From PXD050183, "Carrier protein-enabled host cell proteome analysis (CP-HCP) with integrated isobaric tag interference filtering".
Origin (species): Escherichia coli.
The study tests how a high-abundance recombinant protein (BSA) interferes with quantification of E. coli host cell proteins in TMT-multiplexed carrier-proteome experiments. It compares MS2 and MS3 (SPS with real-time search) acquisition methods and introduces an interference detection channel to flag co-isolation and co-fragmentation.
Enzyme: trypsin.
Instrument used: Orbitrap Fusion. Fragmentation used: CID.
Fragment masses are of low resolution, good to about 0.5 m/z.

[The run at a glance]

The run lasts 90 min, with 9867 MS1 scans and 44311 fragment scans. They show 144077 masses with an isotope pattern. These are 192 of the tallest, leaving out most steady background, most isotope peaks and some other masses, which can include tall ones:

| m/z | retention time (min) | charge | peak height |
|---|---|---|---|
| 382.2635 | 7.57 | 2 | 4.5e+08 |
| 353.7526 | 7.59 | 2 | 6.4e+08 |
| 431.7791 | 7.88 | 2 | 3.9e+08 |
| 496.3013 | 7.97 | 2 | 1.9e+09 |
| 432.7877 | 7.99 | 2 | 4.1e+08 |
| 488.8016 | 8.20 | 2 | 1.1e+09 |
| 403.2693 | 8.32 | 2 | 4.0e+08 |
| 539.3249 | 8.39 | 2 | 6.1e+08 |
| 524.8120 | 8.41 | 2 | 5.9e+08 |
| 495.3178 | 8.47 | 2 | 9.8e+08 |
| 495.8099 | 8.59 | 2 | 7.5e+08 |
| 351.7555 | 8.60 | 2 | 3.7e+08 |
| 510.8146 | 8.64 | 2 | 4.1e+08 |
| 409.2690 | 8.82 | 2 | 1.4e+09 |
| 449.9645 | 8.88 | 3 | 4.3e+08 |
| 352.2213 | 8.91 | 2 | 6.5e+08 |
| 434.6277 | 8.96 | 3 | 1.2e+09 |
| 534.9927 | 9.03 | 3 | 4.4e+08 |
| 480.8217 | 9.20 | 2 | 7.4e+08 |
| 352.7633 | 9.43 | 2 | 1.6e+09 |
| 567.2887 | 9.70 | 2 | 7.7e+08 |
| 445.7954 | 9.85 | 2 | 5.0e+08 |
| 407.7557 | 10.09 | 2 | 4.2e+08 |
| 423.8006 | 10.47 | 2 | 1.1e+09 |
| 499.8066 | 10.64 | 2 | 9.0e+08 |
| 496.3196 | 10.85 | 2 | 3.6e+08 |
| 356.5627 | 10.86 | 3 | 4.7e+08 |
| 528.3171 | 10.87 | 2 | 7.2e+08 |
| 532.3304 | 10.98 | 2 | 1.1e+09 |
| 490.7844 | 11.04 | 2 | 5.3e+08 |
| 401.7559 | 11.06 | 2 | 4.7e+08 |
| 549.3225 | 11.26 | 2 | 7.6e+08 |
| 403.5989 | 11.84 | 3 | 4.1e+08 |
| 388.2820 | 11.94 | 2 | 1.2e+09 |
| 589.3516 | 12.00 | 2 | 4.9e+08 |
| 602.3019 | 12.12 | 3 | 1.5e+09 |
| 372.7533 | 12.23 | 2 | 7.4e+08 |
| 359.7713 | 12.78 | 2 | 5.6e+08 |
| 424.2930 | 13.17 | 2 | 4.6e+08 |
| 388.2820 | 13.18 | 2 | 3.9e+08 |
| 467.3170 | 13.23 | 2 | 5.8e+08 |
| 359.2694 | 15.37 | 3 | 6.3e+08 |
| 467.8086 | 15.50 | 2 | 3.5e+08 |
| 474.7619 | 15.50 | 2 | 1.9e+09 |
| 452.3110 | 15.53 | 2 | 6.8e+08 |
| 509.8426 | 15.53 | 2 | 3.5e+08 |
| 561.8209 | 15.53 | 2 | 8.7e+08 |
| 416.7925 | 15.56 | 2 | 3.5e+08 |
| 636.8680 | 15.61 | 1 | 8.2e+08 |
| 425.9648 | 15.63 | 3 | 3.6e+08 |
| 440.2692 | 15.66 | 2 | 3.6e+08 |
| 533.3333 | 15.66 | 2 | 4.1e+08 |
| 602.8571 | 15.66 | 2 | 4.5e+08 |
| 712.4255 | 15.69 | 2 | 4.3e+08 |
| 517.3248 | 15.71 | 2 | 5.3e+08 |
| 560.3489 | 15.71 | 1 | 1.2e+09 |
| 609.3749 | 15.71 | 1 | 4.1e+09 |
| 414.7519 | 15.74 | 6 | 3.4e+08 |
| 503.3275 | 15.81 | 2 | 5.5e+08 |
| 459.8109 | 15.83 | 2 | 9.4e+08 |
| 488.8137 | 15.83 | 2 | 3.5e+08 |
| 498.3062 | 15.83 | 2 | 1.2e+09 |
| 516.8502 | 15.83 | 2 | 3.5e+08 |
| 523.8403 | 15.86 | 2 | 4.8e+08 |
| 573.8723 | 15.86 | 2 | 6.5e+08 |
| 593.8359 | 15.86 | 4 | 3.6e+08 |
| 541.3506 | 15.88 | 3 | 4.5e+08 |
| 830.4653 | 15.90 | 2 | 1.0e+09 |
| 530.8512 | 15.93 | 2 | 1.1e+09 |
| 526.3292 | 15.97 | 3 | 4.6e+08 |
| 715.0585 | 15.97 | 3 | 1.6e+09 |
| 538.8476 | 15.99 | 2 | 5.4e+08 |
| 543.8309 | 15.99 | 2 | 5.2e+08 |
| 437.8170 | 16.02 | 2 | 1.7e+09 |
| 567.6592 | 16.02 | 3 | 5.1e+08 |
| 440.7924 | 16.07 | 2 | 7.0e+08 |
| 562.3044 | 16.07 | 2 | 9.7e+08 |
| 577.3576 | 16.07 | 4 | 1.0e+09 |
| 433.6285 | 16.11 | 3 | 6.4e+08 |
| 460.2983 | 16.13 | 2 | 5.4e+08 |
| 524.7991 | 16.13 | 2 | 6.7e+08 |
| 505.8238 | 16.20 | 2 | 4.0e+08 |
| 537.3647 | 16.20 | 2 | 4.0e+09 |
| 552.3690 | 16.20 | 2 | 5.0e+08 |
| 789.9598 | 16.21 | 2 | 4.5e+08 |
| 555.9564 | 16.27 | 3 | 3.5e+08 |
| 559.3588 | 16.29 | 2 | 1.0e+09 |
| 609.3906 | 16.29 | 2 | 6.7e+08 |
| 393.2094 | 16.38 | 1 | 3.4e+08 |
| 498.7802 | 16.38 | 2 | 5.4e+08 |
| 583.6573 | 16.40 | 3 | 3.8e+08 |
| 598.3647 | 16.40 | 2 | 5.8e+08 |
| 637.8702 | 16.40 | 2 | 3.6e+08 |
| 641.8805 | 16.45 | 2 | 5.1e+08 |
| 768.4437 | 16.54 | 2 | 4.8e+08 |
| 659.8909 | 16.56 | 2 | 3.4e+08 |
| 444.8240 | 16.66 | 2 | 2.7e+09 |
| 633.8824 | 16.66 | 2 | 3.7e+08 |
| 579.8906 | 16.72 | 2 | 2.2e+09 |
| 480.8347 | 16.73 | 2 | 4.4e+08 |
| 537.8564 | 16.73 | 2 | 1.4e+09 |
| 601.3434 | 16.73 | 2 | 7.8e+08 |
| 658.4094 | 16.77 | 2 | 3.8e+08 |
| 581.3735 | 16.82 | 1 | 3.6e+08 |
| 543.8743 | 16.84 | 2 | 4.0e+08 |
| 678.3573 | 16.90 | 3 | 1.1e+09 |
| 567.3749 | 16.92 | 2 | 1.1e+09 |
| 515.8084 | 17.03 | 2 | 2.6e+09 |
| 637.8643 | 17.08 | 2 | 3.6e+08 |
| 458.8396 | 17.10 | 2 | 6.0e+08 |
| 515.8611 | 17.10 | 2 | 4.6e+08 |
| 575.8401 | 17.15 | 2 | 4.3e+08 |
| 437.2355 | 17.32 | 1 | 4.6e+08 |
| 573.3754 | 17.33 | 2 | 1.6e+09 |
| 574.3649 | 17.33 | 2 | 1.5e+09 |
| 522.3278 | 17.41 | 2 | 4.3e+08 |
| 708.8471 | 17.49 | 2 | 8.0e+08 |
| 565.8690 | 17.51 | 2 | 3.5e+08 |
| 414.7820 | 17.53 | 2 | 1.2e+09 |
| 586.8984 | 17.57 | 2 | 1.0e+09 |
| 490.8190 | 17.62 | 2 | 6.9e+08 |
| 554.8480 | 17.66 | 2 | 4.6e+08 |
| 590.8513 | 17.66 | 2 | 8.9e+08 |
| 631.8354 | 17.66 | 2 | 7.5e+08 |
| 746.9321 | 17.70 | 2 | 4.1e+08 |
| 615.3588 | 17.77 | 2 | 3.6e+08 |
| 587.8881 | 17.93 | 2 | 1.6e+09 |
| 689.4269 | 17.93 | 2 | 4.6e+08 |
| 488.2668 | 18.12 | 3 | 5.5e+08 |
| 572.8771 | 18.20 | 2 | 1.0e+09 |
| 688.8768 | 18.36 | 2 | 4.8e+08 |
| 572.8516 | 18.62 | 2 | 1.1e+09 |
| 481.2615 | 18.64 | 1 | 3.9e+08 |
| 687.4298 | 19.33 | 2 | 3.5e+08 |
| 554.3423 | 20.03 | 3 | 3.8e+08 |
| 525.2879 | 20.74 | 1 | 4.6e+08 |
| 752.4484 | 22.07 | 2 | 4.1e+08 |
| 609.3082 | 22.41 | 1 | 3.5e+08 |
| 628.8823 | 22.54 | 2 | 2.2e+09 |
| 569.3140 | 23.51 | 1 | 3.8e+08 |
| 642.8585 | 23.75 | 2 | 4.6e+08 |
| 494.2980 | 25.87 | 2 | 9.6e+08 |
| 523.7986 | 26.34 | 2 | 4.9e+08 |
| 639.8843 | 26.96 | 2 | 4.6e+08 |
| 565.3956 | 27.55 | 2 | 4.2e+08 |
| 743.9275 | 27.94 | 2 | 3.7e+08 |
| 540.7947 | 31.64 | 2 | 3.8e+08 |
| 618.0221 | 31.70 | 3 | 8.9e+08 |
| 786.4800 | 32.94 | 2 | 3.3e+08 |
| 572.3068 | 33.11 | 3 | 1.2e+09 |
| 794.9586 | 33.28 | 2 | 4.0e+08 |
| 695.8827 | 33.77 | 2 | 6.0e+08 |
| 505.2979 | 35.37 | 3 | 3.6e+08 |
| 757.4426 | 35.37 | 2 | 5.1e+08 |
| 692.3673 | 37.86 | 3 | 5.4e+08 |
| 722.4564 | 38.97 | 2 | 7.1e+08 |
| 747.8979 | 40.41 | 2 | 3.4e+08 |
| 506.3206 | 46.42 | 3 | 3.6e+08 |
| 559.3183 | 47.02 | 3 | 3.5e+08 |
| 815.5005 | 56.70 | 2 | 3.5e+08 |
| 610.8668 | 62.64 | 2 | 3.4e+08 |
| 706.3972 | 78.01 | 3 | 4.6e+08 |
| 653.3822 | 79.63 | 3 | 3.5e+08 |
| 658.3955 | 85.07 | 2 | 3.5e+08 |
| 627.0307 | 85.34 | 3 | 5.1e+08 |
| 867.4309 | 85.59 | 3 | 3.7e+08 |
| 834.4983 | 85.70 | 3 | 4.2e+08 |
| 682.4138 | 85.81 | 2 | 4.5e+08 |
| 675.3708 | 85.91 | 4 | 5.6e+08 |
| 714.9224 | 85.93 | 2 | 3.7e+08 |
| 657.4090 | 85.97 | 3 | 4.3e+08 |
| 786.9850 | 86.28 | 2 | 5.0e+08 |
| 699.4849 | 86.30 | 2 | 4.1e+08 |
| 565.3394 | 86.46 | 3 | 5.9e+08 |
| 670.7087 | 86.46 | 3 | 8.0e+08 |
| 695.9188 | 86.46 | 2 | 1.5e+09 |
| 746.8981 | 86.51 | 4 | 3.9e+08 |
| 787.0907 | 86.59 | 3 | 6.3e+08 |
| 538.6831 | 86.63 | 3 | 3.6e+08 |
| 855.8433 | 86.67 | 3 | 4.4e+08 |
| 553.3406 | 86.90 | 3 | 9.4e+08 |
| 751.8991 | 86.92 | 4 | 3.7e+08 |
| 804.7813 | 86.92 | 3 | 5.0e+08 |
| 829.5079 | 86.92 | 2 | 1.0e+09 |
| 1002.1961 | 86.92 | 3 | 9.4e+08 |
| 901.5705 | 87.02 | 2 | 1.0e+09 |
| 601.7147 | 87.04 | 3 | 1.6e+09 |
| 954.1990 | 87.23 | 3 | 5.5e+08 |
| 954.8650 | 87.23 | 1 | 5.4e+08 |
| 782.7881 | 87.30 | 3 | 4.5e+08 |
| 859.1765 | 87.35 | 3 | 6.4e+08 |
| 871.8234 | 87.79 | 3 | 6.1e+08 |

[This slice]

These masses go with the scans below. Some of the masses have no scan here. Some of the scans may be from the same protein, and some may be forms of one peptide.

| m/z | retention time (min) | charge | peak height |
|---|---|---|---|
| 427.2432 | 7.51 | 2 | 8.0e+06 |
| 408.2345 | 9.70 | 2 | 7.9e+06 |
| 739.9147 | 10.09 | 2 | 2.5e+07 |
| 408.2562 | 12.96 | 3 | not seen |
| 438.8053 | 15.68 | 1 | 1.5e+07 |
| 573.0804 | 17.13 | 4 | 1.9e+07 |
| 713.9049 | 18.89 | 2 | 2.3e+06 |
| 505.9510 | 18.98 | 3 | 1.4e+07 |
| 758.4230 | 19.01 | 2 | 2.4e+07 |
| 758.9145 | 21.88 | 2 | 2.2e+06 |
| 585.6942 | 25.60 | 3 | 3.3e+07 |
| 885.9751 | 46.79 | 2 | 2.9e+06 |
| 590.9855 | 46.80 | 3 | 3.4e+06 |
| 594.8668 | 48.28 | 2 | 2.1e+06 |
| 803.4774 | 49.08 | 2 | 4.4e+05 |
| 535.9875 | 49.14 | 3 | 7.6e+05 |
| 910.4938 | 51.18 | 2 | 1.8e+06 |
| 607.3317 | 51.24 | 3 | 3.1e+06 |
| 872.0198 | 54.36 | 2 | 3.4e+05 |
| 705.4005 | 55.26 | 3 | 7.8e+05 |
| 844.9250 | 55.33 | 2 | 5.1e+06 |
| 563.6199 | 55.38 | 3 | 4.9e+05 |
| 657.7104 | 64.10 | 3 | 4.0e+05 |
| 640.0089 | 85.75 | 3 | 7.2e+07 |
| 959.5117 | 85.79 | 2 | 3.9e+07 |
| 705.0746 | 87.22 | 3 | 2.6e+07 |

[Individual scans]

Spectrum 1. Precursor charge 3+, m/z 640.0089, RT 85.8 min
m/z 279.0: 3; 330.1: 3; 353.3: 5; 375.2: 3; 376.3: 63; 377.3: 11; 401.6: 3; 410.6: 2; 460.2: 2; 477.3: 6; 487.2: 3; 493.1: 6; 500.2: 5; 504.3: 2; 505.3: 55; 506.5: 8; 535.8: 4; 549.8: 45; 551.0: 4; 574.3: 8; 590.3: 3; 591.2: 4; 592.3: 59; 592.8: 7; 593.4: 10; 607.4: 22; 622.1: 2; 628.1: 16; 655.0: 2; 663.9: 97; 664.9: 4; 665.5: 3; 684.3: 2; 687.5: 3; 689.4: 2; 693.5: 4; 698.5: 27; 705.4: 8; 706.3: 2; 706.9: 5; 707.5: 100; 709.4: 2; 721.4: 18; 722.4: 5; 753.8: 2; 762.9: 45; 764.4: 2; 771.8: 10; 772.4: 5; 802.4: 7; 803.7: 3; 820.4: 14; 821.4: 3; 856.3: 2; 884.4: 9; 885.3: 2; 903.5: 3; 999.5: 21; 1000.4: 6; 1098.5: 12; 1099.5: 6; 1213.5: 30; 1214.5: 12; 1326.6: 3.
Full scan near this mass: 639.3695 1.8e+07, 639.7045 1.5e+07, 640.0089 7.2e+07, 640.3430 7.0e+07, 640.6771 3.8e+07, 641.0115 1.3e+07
Interpreted peaks: 376.3 y1, 505.3 y2, 592.3 y3, 705.4 y4, 353.3 y4^2+, 820.4 y5, 721.4 b4, 884.4 b5, 999.5 b6, 500.2 b6^2+, 1098.5 b7, 549.8 b7^2+, 1213.5 b8, 607.4 b8^2+, 1326.6 b9, 663.9 b9^2+, 707.5 b10^2+, 487.2 y2-H2O, 574.3 y3-H2O, 687.5 y4-H2O, 802.4 y5-H2O, 590.3 y8-H2O^2+, 655.0 b9-H2O^2+, 698.5 b10-H2O^2+, 762.9 b11-H2O^2+, 771.8 b11^2+ or y11^2+, 506.5 y2 13C, 706.3 y4 13C, 722.4 b4 13C, 821.4 y5 13C, 885.3 b5 13C, 1000.4 b6 13C, 1099.5 b7 13C, 1214.5 b8 13C
Peptide call: (+229.16)-FTGWYDVDLSEK(+229.16)
ID confidence: 99%
Other candidates: n/a

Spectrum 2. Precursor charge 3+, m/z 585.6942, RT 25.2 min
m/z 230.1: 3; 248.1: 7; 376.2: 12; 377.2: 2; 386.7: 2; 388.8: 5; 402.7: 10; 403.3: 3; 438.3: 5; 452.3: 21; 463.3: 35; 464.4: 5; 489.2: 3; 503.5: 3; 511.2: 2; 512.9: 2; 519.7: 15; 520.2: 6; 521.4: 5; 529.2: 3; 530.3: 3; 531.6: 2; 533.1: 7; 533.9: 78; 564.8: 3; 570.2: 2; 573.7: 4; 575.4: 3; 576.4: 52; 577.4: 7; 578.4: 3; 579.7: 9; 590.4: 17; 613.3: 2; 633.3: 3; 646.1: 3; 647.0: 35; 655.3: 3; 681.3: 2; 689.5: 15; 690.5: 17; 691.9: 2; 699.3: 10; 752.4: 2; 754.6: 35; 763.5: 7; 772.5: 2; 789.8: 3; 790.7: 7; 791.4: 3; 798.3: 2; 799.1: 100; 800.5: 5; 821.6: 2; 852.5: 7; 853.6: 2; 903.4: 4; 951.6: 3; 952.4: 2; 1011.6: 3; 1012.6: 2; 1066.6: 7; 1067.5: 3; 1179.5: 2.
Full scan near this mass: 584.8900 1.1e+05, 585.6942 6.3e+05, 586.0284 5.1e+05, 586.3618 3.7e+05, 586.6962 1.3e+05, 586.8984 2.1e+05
Interpreted peaks: 376.2 y1, 463.3 y2, 1179.5 b6, 590.4 b6^2+, 647.0 b7^2+, 690.5 b8^2+, 402.7 y7-NH3^3+ or y7-H2O^3+, 576.4 y3 or y6^2+, 579.7 precursor-H2O^3+, 464.4 y2 13C
Peptide call: (+229.16)-M(+15.99)RAMK(+229.16)SLSK(+229.16)
ID confidence: 60%
Other candidates: (+229.16)-MRAM(+15.99)K(+229.16)SLSK(+229.16) (10%)

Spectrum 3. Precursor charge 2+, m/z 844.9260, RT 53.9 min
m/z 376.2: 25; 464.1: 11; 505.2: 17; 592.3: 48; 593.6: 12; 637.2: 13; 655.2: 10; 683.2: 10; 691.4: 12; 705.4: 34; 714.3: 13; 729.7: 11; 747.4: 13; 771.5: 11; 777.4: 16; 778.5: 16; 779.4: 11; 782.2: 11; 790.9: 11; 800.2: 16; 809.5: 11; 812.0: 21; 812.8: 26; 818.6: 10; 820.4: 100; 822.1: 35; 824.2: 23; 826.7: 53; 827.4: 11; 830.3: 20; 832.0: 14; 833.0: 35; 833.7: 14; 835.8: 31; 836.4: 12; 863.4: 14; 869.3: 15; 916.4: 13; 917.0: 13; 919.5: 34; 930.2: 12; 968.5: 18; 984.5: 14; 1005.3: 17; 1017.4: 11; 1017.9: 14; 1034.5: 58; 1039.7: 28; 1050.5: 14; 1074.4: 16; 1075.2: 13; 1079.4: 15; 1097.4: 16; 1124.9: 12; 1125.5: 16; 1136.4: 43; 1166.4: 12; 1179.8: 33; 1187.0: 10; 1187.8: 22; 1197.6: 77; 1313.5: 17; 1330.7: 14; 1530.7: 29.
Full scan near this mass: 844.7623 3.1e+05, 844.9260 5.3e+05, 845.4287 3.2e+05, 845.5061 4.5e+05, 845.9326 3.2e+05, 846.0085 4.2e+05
Against scan 1, the neutral mass is about 229.17 Da lighter. The peaks in common include that scan's y1, y2, y3, y4 and y5. Moved by the same mass: that scan's b5 to 655.2, b7 to 869.3, b8 to 984.5, b9 to 1097.4.
Interpreted peaks: 376.2 y1, 505.2 y2, 592.3 y3, 705.4 y4, 820.4 y5, 919.5 y6, 1034.5 y7, 1197.6 y8, 771.5 y11^2+, 655.2 b5, 869.3 b7, 984.5 b8, 1097.4 b9, 1313.5 b11, 637.2 b5-H2O, 1079.4 b9-H2O, 464.1 a4, 835.8 precursor-H2O^2+
Peptide call: FTGWYDVDLSEK(+229.16)
ID confidence: 99%
Other candidates: n/a

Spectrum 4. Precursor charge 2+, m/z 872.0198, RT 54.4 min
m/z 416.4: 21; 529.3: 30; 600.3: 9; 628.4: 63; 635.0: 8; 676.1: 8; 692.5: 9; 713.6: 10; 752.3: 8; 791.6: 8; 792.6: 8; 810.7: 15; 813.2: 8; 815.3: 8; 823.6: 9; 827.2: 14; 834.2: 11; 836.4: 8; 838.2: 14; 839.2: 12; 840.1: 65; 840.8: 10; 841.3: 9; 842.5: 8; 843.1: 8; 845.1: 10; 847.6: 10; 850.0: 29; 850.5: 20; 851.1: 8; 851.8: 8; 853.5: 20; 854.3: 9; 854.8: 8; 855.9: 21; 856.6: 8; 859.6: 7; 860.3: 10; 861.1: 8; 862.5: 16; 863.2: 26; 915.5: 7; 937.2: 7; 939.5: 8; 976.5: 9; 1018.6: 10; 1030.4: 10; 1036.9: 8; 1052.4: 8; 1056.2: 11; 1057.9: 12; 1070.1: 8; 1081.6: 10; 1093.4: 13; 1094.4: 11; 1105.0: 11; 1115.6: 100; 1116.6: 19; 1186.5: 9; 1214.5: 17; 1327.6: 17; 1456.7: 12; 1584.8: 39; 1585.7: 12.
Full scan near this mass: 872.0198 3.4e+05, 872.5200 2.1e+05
Interpreted peaks: 791.6 y4, 862.5 y5, 1018.6 y7, 1115.6 y8, 1214.5 y9, 1327.6 y10, 1456.7 y11, 416.4 b2, 529.3 b3, 628.4 b4, 600.3 a4, 863.2 precursor-H2O^2+, 1116.6 y8 13C
Peptide call: (+229.16)-GEIVPGVATQWK(+229.16)
ID confidence: 99%
Other candidates: n/a

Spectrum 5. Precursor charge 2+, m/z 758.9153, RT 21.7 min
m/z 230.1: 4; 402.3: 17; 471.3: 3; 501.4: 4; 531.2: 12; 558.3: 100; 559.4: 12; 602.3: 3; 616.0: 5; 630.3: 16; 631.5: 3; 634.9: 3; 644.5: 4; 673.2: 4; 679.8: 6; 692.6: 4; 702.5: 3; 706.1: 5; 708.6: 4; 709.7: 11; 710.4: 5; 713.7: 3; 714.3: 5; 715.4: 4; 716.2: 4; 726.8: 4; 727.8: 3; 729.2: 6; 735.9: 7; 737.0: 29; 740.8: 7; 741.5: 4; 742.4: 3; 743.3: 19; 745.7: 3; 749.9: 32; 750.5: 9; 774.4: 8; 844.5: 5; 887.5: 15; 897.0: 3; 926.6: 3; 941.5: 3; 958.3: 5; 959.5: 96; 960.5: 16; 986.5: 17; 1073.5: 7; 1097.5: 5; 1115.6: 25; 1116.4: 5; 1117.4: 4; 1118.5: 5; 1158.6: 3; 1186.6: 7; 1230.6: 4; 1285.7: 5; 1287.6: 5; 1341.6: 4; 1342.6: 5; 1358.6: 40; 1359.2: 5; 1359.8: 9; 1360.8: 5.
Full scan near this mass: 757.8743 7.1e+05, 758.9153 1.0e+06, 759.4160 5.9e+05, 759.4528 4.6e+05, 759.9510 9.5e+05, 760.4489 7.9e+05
Interpreted peaks: 501.4 y5, 558.3 y6, 774.4 y8, 887.5 y9, 986.5 y10, 1115.6 y11, 1230.6 y12, 402.3 b2, 531.2 b3, 630.3 b4, 743.3 b5, 844.5 b6, 959.5 b7, 1073.5 b9, 1186.6 b10, 1285.7 b11, 1342.6 b12, 1097.5 y11-H2O, 941.5 b7-H2O, 602.3 a4, 1158.6 a10, 749.9 precursor-H2O^2+, 559.4 y6 13C, 631.5 b4 13C, 960.5 b7 13C, 1116.4 y11 13C
Peptide call: (+229.16)-GDEVLTN(+0.98)GGLVGR
ID confidence: 99%
Other candidates: n/a

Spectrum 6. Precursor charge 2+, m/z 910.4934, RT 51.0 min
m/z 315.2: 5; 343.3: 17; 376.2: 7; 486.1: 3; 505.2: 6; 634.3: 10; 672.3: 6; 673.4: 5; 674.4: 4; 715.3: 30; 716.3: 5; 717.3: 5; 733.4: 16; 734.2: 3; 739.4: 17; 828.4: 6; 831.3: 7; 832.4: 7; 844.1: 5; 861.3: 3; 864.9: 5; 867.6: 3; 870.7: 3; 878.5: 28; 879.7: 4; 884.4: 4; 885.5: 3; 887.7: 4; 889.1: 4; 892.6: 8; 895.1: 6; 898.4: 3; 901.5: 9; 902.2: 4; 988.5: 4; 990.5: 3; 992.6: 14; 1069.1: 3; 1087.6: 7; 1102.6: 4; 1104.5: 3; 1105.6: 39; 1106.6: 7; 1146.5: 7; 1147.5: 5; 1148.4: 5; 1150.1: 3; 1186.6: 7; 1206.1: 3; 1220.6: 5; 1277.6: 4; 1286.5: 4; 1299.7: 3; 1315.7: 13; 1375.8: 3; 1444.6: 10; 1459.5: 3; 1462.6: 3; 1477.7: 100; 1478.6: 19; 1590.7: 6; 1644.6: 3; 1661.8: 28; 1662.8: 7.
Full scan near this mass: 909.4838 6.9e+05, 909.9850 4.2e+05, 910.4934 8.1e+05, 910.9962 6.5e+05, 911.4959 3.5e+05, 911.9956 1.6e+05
Interpreted peaks: 376.2 y1, 505.2 y2, 634.3 y3, 733.4 y4, 832.4 y5, 992.6 y6, 1105.6 y7, 1220.6 y8, 1477.7 y10, 739.4 y10^2+, 343.3 b1, 715.3 b4, 828.4 b5, 988.5 b6, 1186.6 b8, 1315.7 b9, 1444.6 b10, 315.2 a1, 901.5 precursor-H2O^2+, 734.2 y4 13C, 1106.6 y7 13C, 1478.6 y10 13C
Peptide call: (+229.16)-LPC(+57.02)DIC(+57.02)VVEEK(+229.16)
ID confidence: 99%
Other candidates: n/a

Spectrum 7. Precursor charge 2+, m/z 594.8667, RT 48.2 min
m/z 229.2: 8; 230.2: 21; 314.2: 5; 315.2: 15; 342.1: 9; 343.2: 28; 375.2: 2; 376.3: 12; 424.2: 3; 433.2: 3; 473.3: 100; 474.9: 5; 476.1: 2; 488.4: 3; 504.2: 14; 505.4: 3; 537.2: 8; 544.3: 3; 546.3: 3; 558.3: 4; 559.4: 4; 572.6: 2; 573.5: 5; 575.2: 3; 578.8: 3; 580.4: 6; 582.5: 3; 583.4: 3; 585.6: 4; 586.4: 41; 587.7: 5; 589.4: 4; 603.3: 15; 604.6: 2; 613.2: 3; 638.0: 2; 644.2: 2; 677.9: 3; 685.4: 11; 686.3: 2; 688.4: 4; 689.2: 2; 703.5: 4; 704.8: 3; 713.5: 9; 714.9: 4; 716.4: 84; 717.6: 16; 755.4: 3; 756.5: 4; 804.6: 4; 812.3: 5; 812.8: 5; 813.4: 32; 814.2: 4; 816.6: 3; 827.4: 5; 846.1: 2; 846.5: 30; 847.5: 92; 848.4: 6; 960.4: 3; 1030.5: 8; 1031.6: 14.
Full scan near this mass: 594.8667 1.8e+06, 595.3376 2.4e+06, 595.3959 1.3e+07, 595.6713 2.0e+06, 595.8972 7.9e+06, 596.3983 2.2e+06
Interpreted peaks: 376.3 y1, 473.3 y2, 685.4 y4, 343.2 y4^2+, 756.5 y5, 827.4 y6, 537.2 y8^2+, 433.2 b4, 504.2 b5, 603.3 b6, 716.4 b7, 813.4 b8, 688.4 a7, 686.3 y4 13C, 717.6 b7 13C, 814.2 b8 13C
Peptide call: DFVAAVLPK(+229.16)
ID confidence: 99%
Other candidates: n/a

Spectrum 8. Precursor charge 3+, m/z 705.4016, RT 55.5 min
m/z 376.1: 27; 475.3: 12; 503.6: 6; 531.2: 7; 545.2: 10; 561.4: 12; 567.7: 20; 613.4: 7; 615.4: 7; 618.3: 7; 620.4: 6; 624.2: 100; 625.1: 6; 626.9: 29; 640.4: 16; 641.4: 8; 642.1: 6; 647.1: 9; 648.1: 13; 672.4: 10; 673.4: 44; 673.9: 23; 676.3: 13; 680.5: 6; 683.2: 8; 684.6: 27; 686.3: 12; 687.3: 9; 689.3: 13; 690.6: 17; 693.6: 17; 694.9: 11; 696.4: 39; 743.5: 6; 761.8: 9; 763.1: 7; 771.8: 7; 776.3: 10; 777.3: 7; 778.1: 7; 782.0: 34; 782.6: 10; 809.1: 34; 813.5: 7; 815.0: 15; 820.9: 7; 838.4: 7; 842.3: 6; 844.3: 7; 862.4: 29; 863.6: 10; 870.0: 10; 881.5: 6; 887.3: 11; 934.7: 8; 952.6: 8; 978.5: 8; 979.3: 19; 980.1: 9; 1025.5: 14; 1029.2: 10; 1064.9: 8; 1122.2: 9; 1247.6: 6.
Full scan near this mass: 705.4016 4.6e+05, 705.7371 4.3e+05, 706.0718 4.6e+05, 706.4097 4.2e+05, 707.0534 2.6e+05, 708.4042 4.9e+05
Interpreted peaks: 376.1 y1, 561.4 y3, 676.3 y4, 862.4 y5, 1025.5 y6, 689.3 y9^2+, 640.4 b4, 952.6 b7, 545.2 b8^2+, 626.9 b9^2+, 870.0 b13^2+, 641.4 b4 13C, 863.6 y5 13C
Peptide call: (+229.16)-LVVVPNTHYWDNAK(+229.16)
ID confidence: 99%
Other candidates: n/a

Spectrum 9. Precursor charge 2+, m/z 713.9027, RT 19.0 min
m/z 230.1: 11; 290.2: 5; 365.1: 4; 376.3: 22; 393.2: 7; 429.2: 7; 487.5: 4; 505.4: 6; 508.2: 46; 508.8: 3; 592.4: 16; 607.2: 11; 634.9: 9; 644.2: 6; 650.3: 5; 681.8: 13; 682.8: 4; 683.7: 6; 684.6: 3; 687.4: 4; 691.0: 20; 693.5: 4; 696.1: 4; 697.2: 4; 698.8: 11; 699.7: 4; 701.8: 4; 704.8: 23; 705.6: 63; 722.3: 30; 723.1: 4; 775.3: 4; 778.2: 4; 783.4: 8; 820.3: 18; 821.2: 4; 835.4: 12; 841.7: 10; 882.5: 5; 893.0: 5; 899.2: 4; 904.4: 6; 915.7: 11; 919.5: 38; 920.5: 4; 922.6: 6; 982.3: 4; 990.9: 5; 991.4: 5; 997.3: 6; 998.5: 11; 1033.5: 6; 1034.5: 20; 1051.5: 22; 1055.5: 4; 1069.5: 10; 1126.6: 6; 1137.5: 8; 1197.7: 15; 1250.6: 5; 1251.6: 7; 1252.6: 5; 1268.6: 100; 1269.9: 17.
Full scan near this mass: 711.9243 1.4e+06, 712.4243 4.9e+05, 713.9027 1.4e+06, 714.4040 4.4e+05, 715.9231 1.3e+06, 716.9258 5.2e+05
Relative to scan 3, the neutral mass is about 262.05 Da lighter. The peaks in common include that scan's y1, y2, y3, y5, y6 and y7. Moved by the same mass: that scan's b5 to 393.2 (b1 here), b7 to 607.2 (b3 here), b8 to 722.3 (b4 here), b9 to 835.4 (b5 here), b11 to 1051.5 (b7 here).
Interpreted peaks: 376.3 y1, 505.4 y2, 592.4 y3, 820.3 y5, 919.5 y6, 1034.5 y7, 393.2 b1, 508.2 b2, 607.2 b3, 722.3 b4, 835.4 b5, 922.6 b6, 1051.5 b7, 687.4 y4-H2O, 904.4 b6-H2O, 1033.5 b7-H2O, 365.1 a1, 704.8 precursor-H2O^2+, 723.1 b4 13C, 821.2 y5 13C, 920.5 y6 13C
Peptide call: (+229.16)-YDVDLSEK(+229.16)
ID confidence: 99%
Other candidates: n/a

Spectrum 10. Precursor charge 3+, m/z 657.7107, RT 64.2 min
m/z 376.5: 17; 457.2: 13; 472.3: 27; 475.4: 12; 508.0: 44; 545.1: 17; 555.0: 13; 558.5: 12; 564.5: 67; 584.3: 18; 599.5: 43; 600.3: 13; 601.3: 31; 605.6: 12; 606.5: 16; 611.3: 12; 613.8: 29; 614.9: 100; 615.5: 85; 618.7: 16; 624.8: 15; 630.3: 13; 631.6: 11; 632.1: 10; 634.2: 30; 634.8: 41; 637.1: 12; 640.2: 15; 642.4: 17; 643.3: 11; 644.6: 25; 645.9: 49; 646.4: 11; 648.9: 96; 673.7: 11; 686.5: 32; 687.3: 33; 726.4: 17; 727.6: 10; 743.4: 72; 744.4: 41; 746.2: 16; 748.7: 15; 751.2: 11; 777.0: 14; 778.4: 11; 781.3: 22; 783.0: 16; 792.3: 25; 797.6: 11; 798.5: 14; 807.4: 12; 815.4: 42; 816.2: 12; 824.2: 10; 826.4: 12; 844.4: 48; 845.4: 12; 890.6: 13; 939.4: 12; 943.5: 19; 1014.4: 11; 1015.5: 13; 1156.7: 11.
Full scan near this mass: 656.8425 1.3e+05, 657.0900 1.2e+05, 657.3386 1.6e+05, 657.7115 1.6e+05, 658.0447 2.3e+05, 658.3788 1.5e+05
Interpreted peaks: 599.5 y5, 743.4 y7, 844.4 y8, 807.4 y17^2+, 457.2 b3, 943.5 b9, 472.3 b9^2+, 1014.4 b10, 508.0 b10^2+, 564.5 b11^2+, 614.9 b12^2+, 687.3 b14^2+, 611.3 b5-H2O, 686.5 y6 or b6, 726.4 y7-NH3 or b15-H2O^2+, 600.3 y5 13C, 744.4 y7 13C, 845.4 y8 13C
Peptide call: (+229.16)-AGVN(+0.98)GGSGIALTGSPITLR
ID confidence: 70%
Other candidates: n/a

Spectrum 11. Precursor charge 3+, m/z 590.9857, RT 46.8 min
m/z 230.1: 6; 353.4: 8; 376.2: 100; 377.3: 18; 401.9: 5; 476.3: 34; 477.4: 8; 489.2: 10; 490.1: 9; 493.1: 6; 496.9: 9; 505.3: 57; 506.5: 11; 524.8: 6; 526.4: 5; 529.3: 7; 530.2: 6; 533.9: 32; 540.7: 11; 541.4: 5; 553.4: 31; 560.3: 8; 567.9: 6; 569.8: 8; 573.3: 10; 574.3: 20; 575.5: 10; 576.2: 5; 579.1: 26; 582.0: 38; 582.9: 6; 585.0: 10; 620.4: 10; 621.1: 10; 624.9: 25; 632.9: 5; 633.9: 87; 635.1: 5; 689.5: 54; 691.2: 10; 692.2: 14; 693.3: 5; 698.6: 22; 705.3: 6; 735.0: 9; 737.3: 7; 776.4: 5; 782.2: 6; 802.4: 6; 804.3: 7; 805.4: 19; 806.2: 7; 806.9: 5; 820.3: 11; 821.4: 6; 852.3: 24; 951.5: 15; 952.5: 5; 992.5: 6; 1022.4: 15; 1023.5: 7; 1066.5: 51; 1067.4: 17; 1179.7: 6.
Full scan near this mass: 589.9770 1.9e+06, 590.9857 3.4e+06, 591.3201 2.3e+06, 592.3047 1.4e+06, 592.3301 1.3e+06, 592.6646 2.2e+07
Against scan 3, this peptide measures about 82.10 Da heavier. The peaks in common include that scan's y1, y2, y4 and y5. Shifted by that mass: that scan's b5 to 737.3 (b4 here), b7 to 951.5 (b6 here), b8 to 1066.5 (b7 here).
Interpreted peaks: 376.2 y1, 505.3 y2, 705.3 y4, 353.4 y4^2+, 820.3 y5, 692.2 y9^2+, 574.3 b3, 737.3 b4, 852.3 b5, 951.5 b6, 476.3 b6^2+, 1066.5 b7, 533.9 b7^2+, 633.9 b9^2+, 698.6 b10^2+, 802.4 y5-H2O, 524.8 b7-H2O^2+, 624.9 b9-H2O^2+, 689.5 b10-H2O^2+, 585.0 precursor-H2O^3+, 377.3 y1 13C, 506.5 y2 13C, 821.4 y5 13C, 952.5 b6 13C, 1067.4 b7 13C
Peptide call: (+229.16)-TGWYDVDLSEK(+229.16)
ID confidence: 99%
Other candidates: n/a

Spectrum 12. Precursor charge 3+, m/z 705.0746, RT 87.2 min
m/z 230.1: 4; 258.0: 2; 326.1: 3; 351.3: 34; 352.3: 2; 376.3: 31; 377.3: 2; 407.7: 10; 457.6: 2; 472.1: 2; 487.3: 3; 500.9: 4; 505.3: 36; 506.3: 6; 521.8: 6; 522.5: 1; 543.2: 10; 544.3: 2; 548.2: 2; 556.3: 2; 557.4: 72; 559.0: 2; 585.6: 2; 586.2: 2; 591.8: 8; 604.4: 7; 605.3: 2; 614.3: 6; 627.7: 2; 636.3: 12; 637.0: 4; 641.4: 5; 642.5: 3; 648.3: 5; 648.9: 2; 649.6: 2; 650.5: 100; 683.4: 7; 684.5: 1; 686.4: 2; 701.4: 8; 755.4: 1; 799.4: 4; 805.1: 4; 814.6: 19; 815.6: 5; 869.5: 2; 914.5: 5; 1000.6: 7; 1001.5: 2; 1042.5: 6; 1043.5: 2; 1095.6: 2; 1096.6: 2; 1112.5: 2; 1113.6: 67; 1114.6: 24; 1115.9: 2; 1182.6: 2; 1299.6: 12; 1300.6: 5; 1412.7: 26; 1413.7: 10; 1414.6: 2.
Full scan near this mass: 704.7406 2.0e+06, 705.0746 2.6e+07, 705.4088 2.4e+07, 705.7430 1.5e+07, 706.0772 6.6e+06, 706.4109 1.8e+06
Interpreted peaks: 376.3 y1, 505.3 y2, 604.4 y3, 701.4 y4, 351.3 y4^2+, 814.6 y5, 407.7 y5^2+, 1000.6 y6, 500.9 y6^2+, 686.4 b4, 799.4 b5, 914.5 b6, 1042.5 b7, 521.8 b7^2+, 1113.6 b8, 557.4 b8^2+, 1299.6 b9, 650.5 b9^2+, 1412.7 b10, 805.1 b12^2+, 869.5 b13^2+, 487.3 y2-H2O, 683.4 y4-H2O, 648.9 y9-H2O^2+, 641.4 b9-H2O^2+, 377.3 y1 13C, 506.3 y2 13C, 605.3 y3 13C, 684.5 y4-H2O 13C, 815.6 y5 13C, 1001.5 y6 13C, 1043.5 b7 13C, 1114.6 b8 13C, 1300.6 b9 13C, 1413.7 b10 13C
Peptide call: (+229.16)-VLDELDQAWLPVEK(+229.16)
ID confidence: 99%
Other candidates: n/a

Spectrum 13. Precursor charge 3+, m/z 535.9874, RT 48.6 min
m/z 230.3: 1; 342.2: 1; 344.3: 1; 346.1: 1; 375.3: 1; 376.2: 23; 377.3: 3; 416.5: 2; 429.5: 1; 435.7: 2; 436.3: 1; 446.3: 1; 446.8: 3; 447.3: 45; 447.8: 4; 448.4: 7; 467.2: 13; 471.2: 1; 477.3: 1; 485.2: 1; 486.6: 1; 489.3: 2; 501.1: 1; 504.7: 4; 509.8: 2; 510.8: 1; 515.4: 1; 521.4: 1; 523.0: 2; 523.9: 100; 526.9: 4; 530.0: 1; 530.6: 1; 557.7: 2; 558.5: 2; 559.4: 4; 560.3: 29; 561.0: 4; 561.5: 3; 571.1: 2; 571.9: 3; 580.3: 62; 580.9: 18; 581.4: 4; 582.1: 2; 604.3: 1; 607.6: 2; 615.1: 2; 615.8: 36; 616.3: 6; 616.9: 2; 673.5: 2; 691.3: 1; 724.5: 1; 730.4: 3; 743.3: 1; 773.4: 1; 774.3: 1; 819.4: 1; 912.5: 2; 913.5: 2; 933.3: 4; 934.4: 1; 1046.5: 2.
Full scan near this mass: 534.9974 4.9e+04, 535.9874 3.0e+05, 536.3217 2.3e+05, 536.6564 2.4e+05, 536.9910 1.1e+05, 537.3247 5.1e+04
Interpreted peaks: 376.2 y1, 447.3 y2, 560.3 y3, 933.3 b7, 467.2 b7^2+, 1046.5 b8, 523.9 b8^2+, 580.3 b9^2+, 615.8 b10^2+, 377.3 y1 13C, 934.4 b7 13C
Peptide call: (+229.16)-DFAGAQNLLAK(+229.16)
ID confidence: 99%
Other candidates: n/a

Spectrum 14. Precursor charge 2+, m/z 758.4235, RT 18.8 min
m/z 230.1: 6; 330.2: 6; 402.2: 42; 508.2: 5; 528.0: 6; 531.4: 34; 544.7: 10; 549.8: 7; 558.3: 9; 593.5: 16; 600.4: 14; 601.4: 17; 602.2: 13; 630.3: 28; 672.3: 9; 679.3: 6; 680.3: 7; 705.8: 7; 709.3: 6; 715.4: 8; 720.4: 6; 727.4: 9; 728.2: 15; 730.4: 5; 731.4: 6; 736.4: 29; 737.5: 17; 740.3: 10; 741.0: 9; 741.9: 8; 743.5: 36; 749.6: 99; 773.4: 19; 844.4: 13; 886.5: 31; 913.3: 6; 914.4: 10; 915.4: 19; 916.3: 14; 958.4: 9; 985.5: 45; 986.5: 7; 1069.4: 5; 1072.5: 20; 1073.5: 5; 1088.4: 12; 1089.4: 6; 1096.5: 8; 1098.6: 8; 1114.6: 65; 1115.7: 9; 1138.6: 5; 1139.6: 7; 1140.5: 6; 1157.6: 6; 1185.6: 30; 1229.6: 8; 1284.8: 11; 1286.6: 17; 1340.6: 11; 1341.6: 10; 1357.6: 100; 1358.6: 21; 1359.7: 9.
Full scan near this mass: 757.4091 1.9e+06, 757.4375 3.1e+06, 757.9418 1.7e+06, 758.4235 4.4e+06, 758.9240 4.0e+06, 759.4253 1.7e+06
Relative to scan 5, this peptide measures about 0.98 Da lighter. Recurring here: scan 5's b2, b3, b4, b5, b6 and y6.
Interpreted peaks: 558.3 y6, 672.3 y7, 773.4 y8, 886.5 y9, 985.5 y10, 1114.6 y11, 1229.6 y12, 402.2 b2, 531.4 b3, 630.3 b4, 743.5 b5, 844.4 b6, 958.4 b7, 1072.5 b9, 1185.6 b10, 1284.8 b11, 1096.5 y11-H2O, 715.4 a5, 1157.6 a10, 749.6 precursor-H2O^2+, 986.5 y10 13C, 1073.5 b9 13C, 1115.7 y11 13C
Peptide call: (+229.16)-GDEVLTNGGLVGR
ID confidence: 99%
Other candidates: n/a

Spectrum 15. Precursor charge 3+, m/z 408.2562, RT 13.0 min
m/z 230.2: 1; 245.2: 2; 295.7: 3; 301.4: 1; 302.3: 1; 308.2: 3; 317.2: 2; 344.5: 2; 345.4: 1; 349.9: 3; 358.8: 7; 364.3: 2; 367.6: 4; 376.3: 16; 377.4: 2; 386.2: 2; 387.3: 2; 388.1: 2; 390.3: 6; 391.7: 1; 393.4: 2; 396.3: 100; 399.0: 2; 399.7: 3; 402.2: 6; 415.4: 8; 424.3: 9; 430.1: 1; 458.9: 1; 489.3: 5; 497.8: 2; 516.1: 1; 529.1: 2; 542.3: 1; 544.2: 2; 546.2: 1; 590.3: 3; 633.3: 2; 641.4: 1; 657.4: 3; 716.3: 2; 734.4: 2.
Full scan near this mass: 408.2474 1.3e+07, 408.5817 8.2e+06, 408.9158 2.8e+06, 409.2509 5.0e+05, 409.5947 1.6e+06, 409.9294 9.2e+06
Interpreted peaks: 376.3 y1, 489.3 y2, 245.2 y2^2+, 590.3 y3, 295.7 y3^2+, 734.4 b5, 367.6 b5^2+, 424.3 b6^2+, 308.2 b4-H2O^2+, 358.8 b5-H2O^2+, 377.4 y1 13C
Peptide call: (+229.16)-SQTSTLK(+229.16)
ID confidence: 98%
Other candidates: n/a

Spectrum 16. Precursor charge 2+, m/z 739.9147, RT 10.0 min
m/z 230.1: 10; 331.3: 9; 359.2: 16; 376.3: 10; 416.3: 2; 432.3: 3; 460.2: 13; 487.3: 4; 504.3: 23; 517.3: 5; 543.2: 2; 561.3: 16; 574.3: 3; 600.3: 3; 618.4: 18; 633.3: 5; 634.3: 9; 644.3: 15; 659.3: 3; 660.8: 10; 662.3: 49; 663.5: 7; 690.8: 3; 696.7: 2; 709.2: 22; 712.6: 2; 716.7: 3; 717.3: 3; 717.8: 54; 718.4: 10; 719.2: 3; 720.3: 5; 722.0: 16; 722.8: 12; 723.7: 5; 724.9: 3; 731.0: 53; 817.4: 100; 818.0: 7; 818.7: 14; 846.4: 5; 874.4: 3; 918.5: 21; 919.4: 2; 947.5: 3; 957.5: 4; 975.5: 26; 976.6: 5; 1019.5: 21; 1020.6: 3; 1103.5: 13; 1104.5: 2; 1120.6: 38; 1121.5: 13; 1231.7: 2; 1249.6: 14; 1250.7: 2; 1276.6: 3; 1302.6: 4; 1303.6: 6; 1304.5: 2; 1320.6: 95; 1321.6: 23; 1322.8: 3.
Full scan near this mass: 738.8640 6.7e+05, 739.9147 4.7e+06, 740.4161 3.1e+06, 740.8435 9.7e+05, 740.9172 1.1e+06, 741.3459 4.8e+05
Interpreted peaks: 376.3 y1, 504.3 y2, 633.3 y3, 720.3 y4, 817.4 y5, 918.5 y6, 1019.5 y7, 1120.6 y8, 359.2 b1, 460.2 b2, 561.3 b3, 662.3 b4, 846.4 b6, 975.5 b7, 1103.5 b8, 487.3 y2-NH3, 543.2 b3-H2O, 644.3 b4-H2O, 957.5 b7-H2O, 331.3 a1, 432.3 a2, 947.5 a7, 731.0 precursor-H2O^2+, 663.5 b4 13C, 919.4 y6 13C, 976.6 b7 13C, 1020.6 y7 13C, 1104.5 b8 13C, 1121.5 y8 13C
Peptide call: (+229.16)-ETTTPSEQK(+229.16)
ID confidence: 99%
Other candidates: n/a

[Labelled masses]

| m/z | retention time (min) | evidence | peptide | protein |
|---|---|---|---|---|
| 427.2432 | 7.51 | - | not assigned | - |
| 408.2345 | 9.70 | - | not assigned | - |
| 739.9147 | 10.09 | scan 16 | (+229.16)-ETTTPSEQK(+229.16) | glpF |
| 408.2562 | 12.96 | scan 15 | (+229.16)-SQTSTLK(+229.16) | glpF |
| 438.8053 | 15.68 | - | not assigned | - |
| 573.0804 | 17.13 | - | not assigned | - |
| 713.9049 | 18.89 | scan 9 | (+229.16)-YDVDLSEK(+229.16) | gpmA |
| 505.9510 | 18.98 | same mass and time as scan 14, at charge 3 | (+229.16)-GDEVLTNGGLVGR | yajC |
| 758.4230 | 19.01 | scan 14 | (+229.16)-GDEVLTNGGLVGR | yajC |
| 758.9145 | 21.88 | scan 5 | (+229.16)-GDEVLTN(+0.98)GGLVGR | yajC |
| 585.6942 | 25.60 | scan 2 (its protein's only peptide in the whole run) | (+229.16)-M(+15.99)RAMK(+229.16)SLSK(+229.16) (uncertain) | Regulator (A0A0H3JPX5), if the peptide is right (rests on one peptide) |
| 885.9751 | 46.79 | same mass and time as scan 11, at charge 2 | (+229.16)-TGWYDVDLSEK(+229.16) | gpmA |
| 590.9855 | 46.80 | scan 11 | (+229.16)-TGWYDVDLSEK(+229.16) | gpmA |
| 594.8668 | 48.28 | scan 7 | DFVAAVLPK(+229.16) | yajC |
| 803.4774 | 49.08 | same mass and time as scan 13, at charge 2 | (+229.16)-DFAGAQNLLAK(+229.16) | lpoA |
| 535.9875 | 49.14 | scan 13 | (+229.16)-DFAGAQNLLAK(+229.16) | lpoA |
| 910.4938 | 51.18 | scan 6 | (+229.16)-LPC(+57.02)DIC(+57.02)VVEEK(+229.16) | glpF |
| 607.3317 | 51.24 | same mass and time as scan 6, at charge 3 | (+229.16)-LPC(+57.02)DIC(+57.02)VVEEK(+229.16) | glpF |
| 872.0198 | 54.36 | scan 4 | (+229.16)-GEIVPGVATQWK(+229.16) | mppA |
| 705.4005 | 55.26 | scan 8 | (+229.16)-LVVVPNTHYWDNAK(+229.16) | mppA |
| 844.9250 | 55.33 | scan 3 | FTGWYDVDLSEK(+229.16) | gpmA |
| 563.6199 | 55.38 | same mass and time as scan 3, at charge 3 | FTGWYDVDLSEK(+229.16) | gpmA |
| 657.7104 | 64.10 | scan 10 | (+229.16)-AGVN(+0.98)GGSGIALTGSPITLR (uncertain) | lpoA, if the peptide is right |
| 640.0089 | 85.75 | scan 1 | (+229.16)-FTGWYDVDLSEK(+229.16) | gpmA |
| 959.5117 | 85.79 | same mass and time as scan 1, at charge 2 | (+229.16)-FTGWYDVDLSEK(+229.16) | gpmA |
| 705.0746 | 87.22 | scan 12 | (+229.16)-VLDELDQAWLPVEK(+229.16) | gpmA |

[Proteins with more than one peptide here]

- Scans 1, 3, 9, 11 and 12: 4 peptides of 2,3-bisphosphoglycerate-dependent phosphoglycerate mutase (gpmA, P62709). These scans cover residues 22-33 and 70-83 of its 250 residues.
- Scans 4 and 8: 2 peptides of Periplasmic murein peptide-binding protein MppA (mppA, P77348). These scans cover residues 76-87 and 223-236 of its 537 residues.
- Scans 5, 7 and 14: 2 peptides of Sec translocon accessory complex subunit YajC (yajC, P0ADZ9). These scans cover residues 59-71 and 96-104 of its 110 residues.
- Scans 6, 15 and 16: 3 peptides of Glycerol uptake facilitator protein (glpF, P0AER2). These scans cover residues 2-8 and 259-278 of its 281 residues.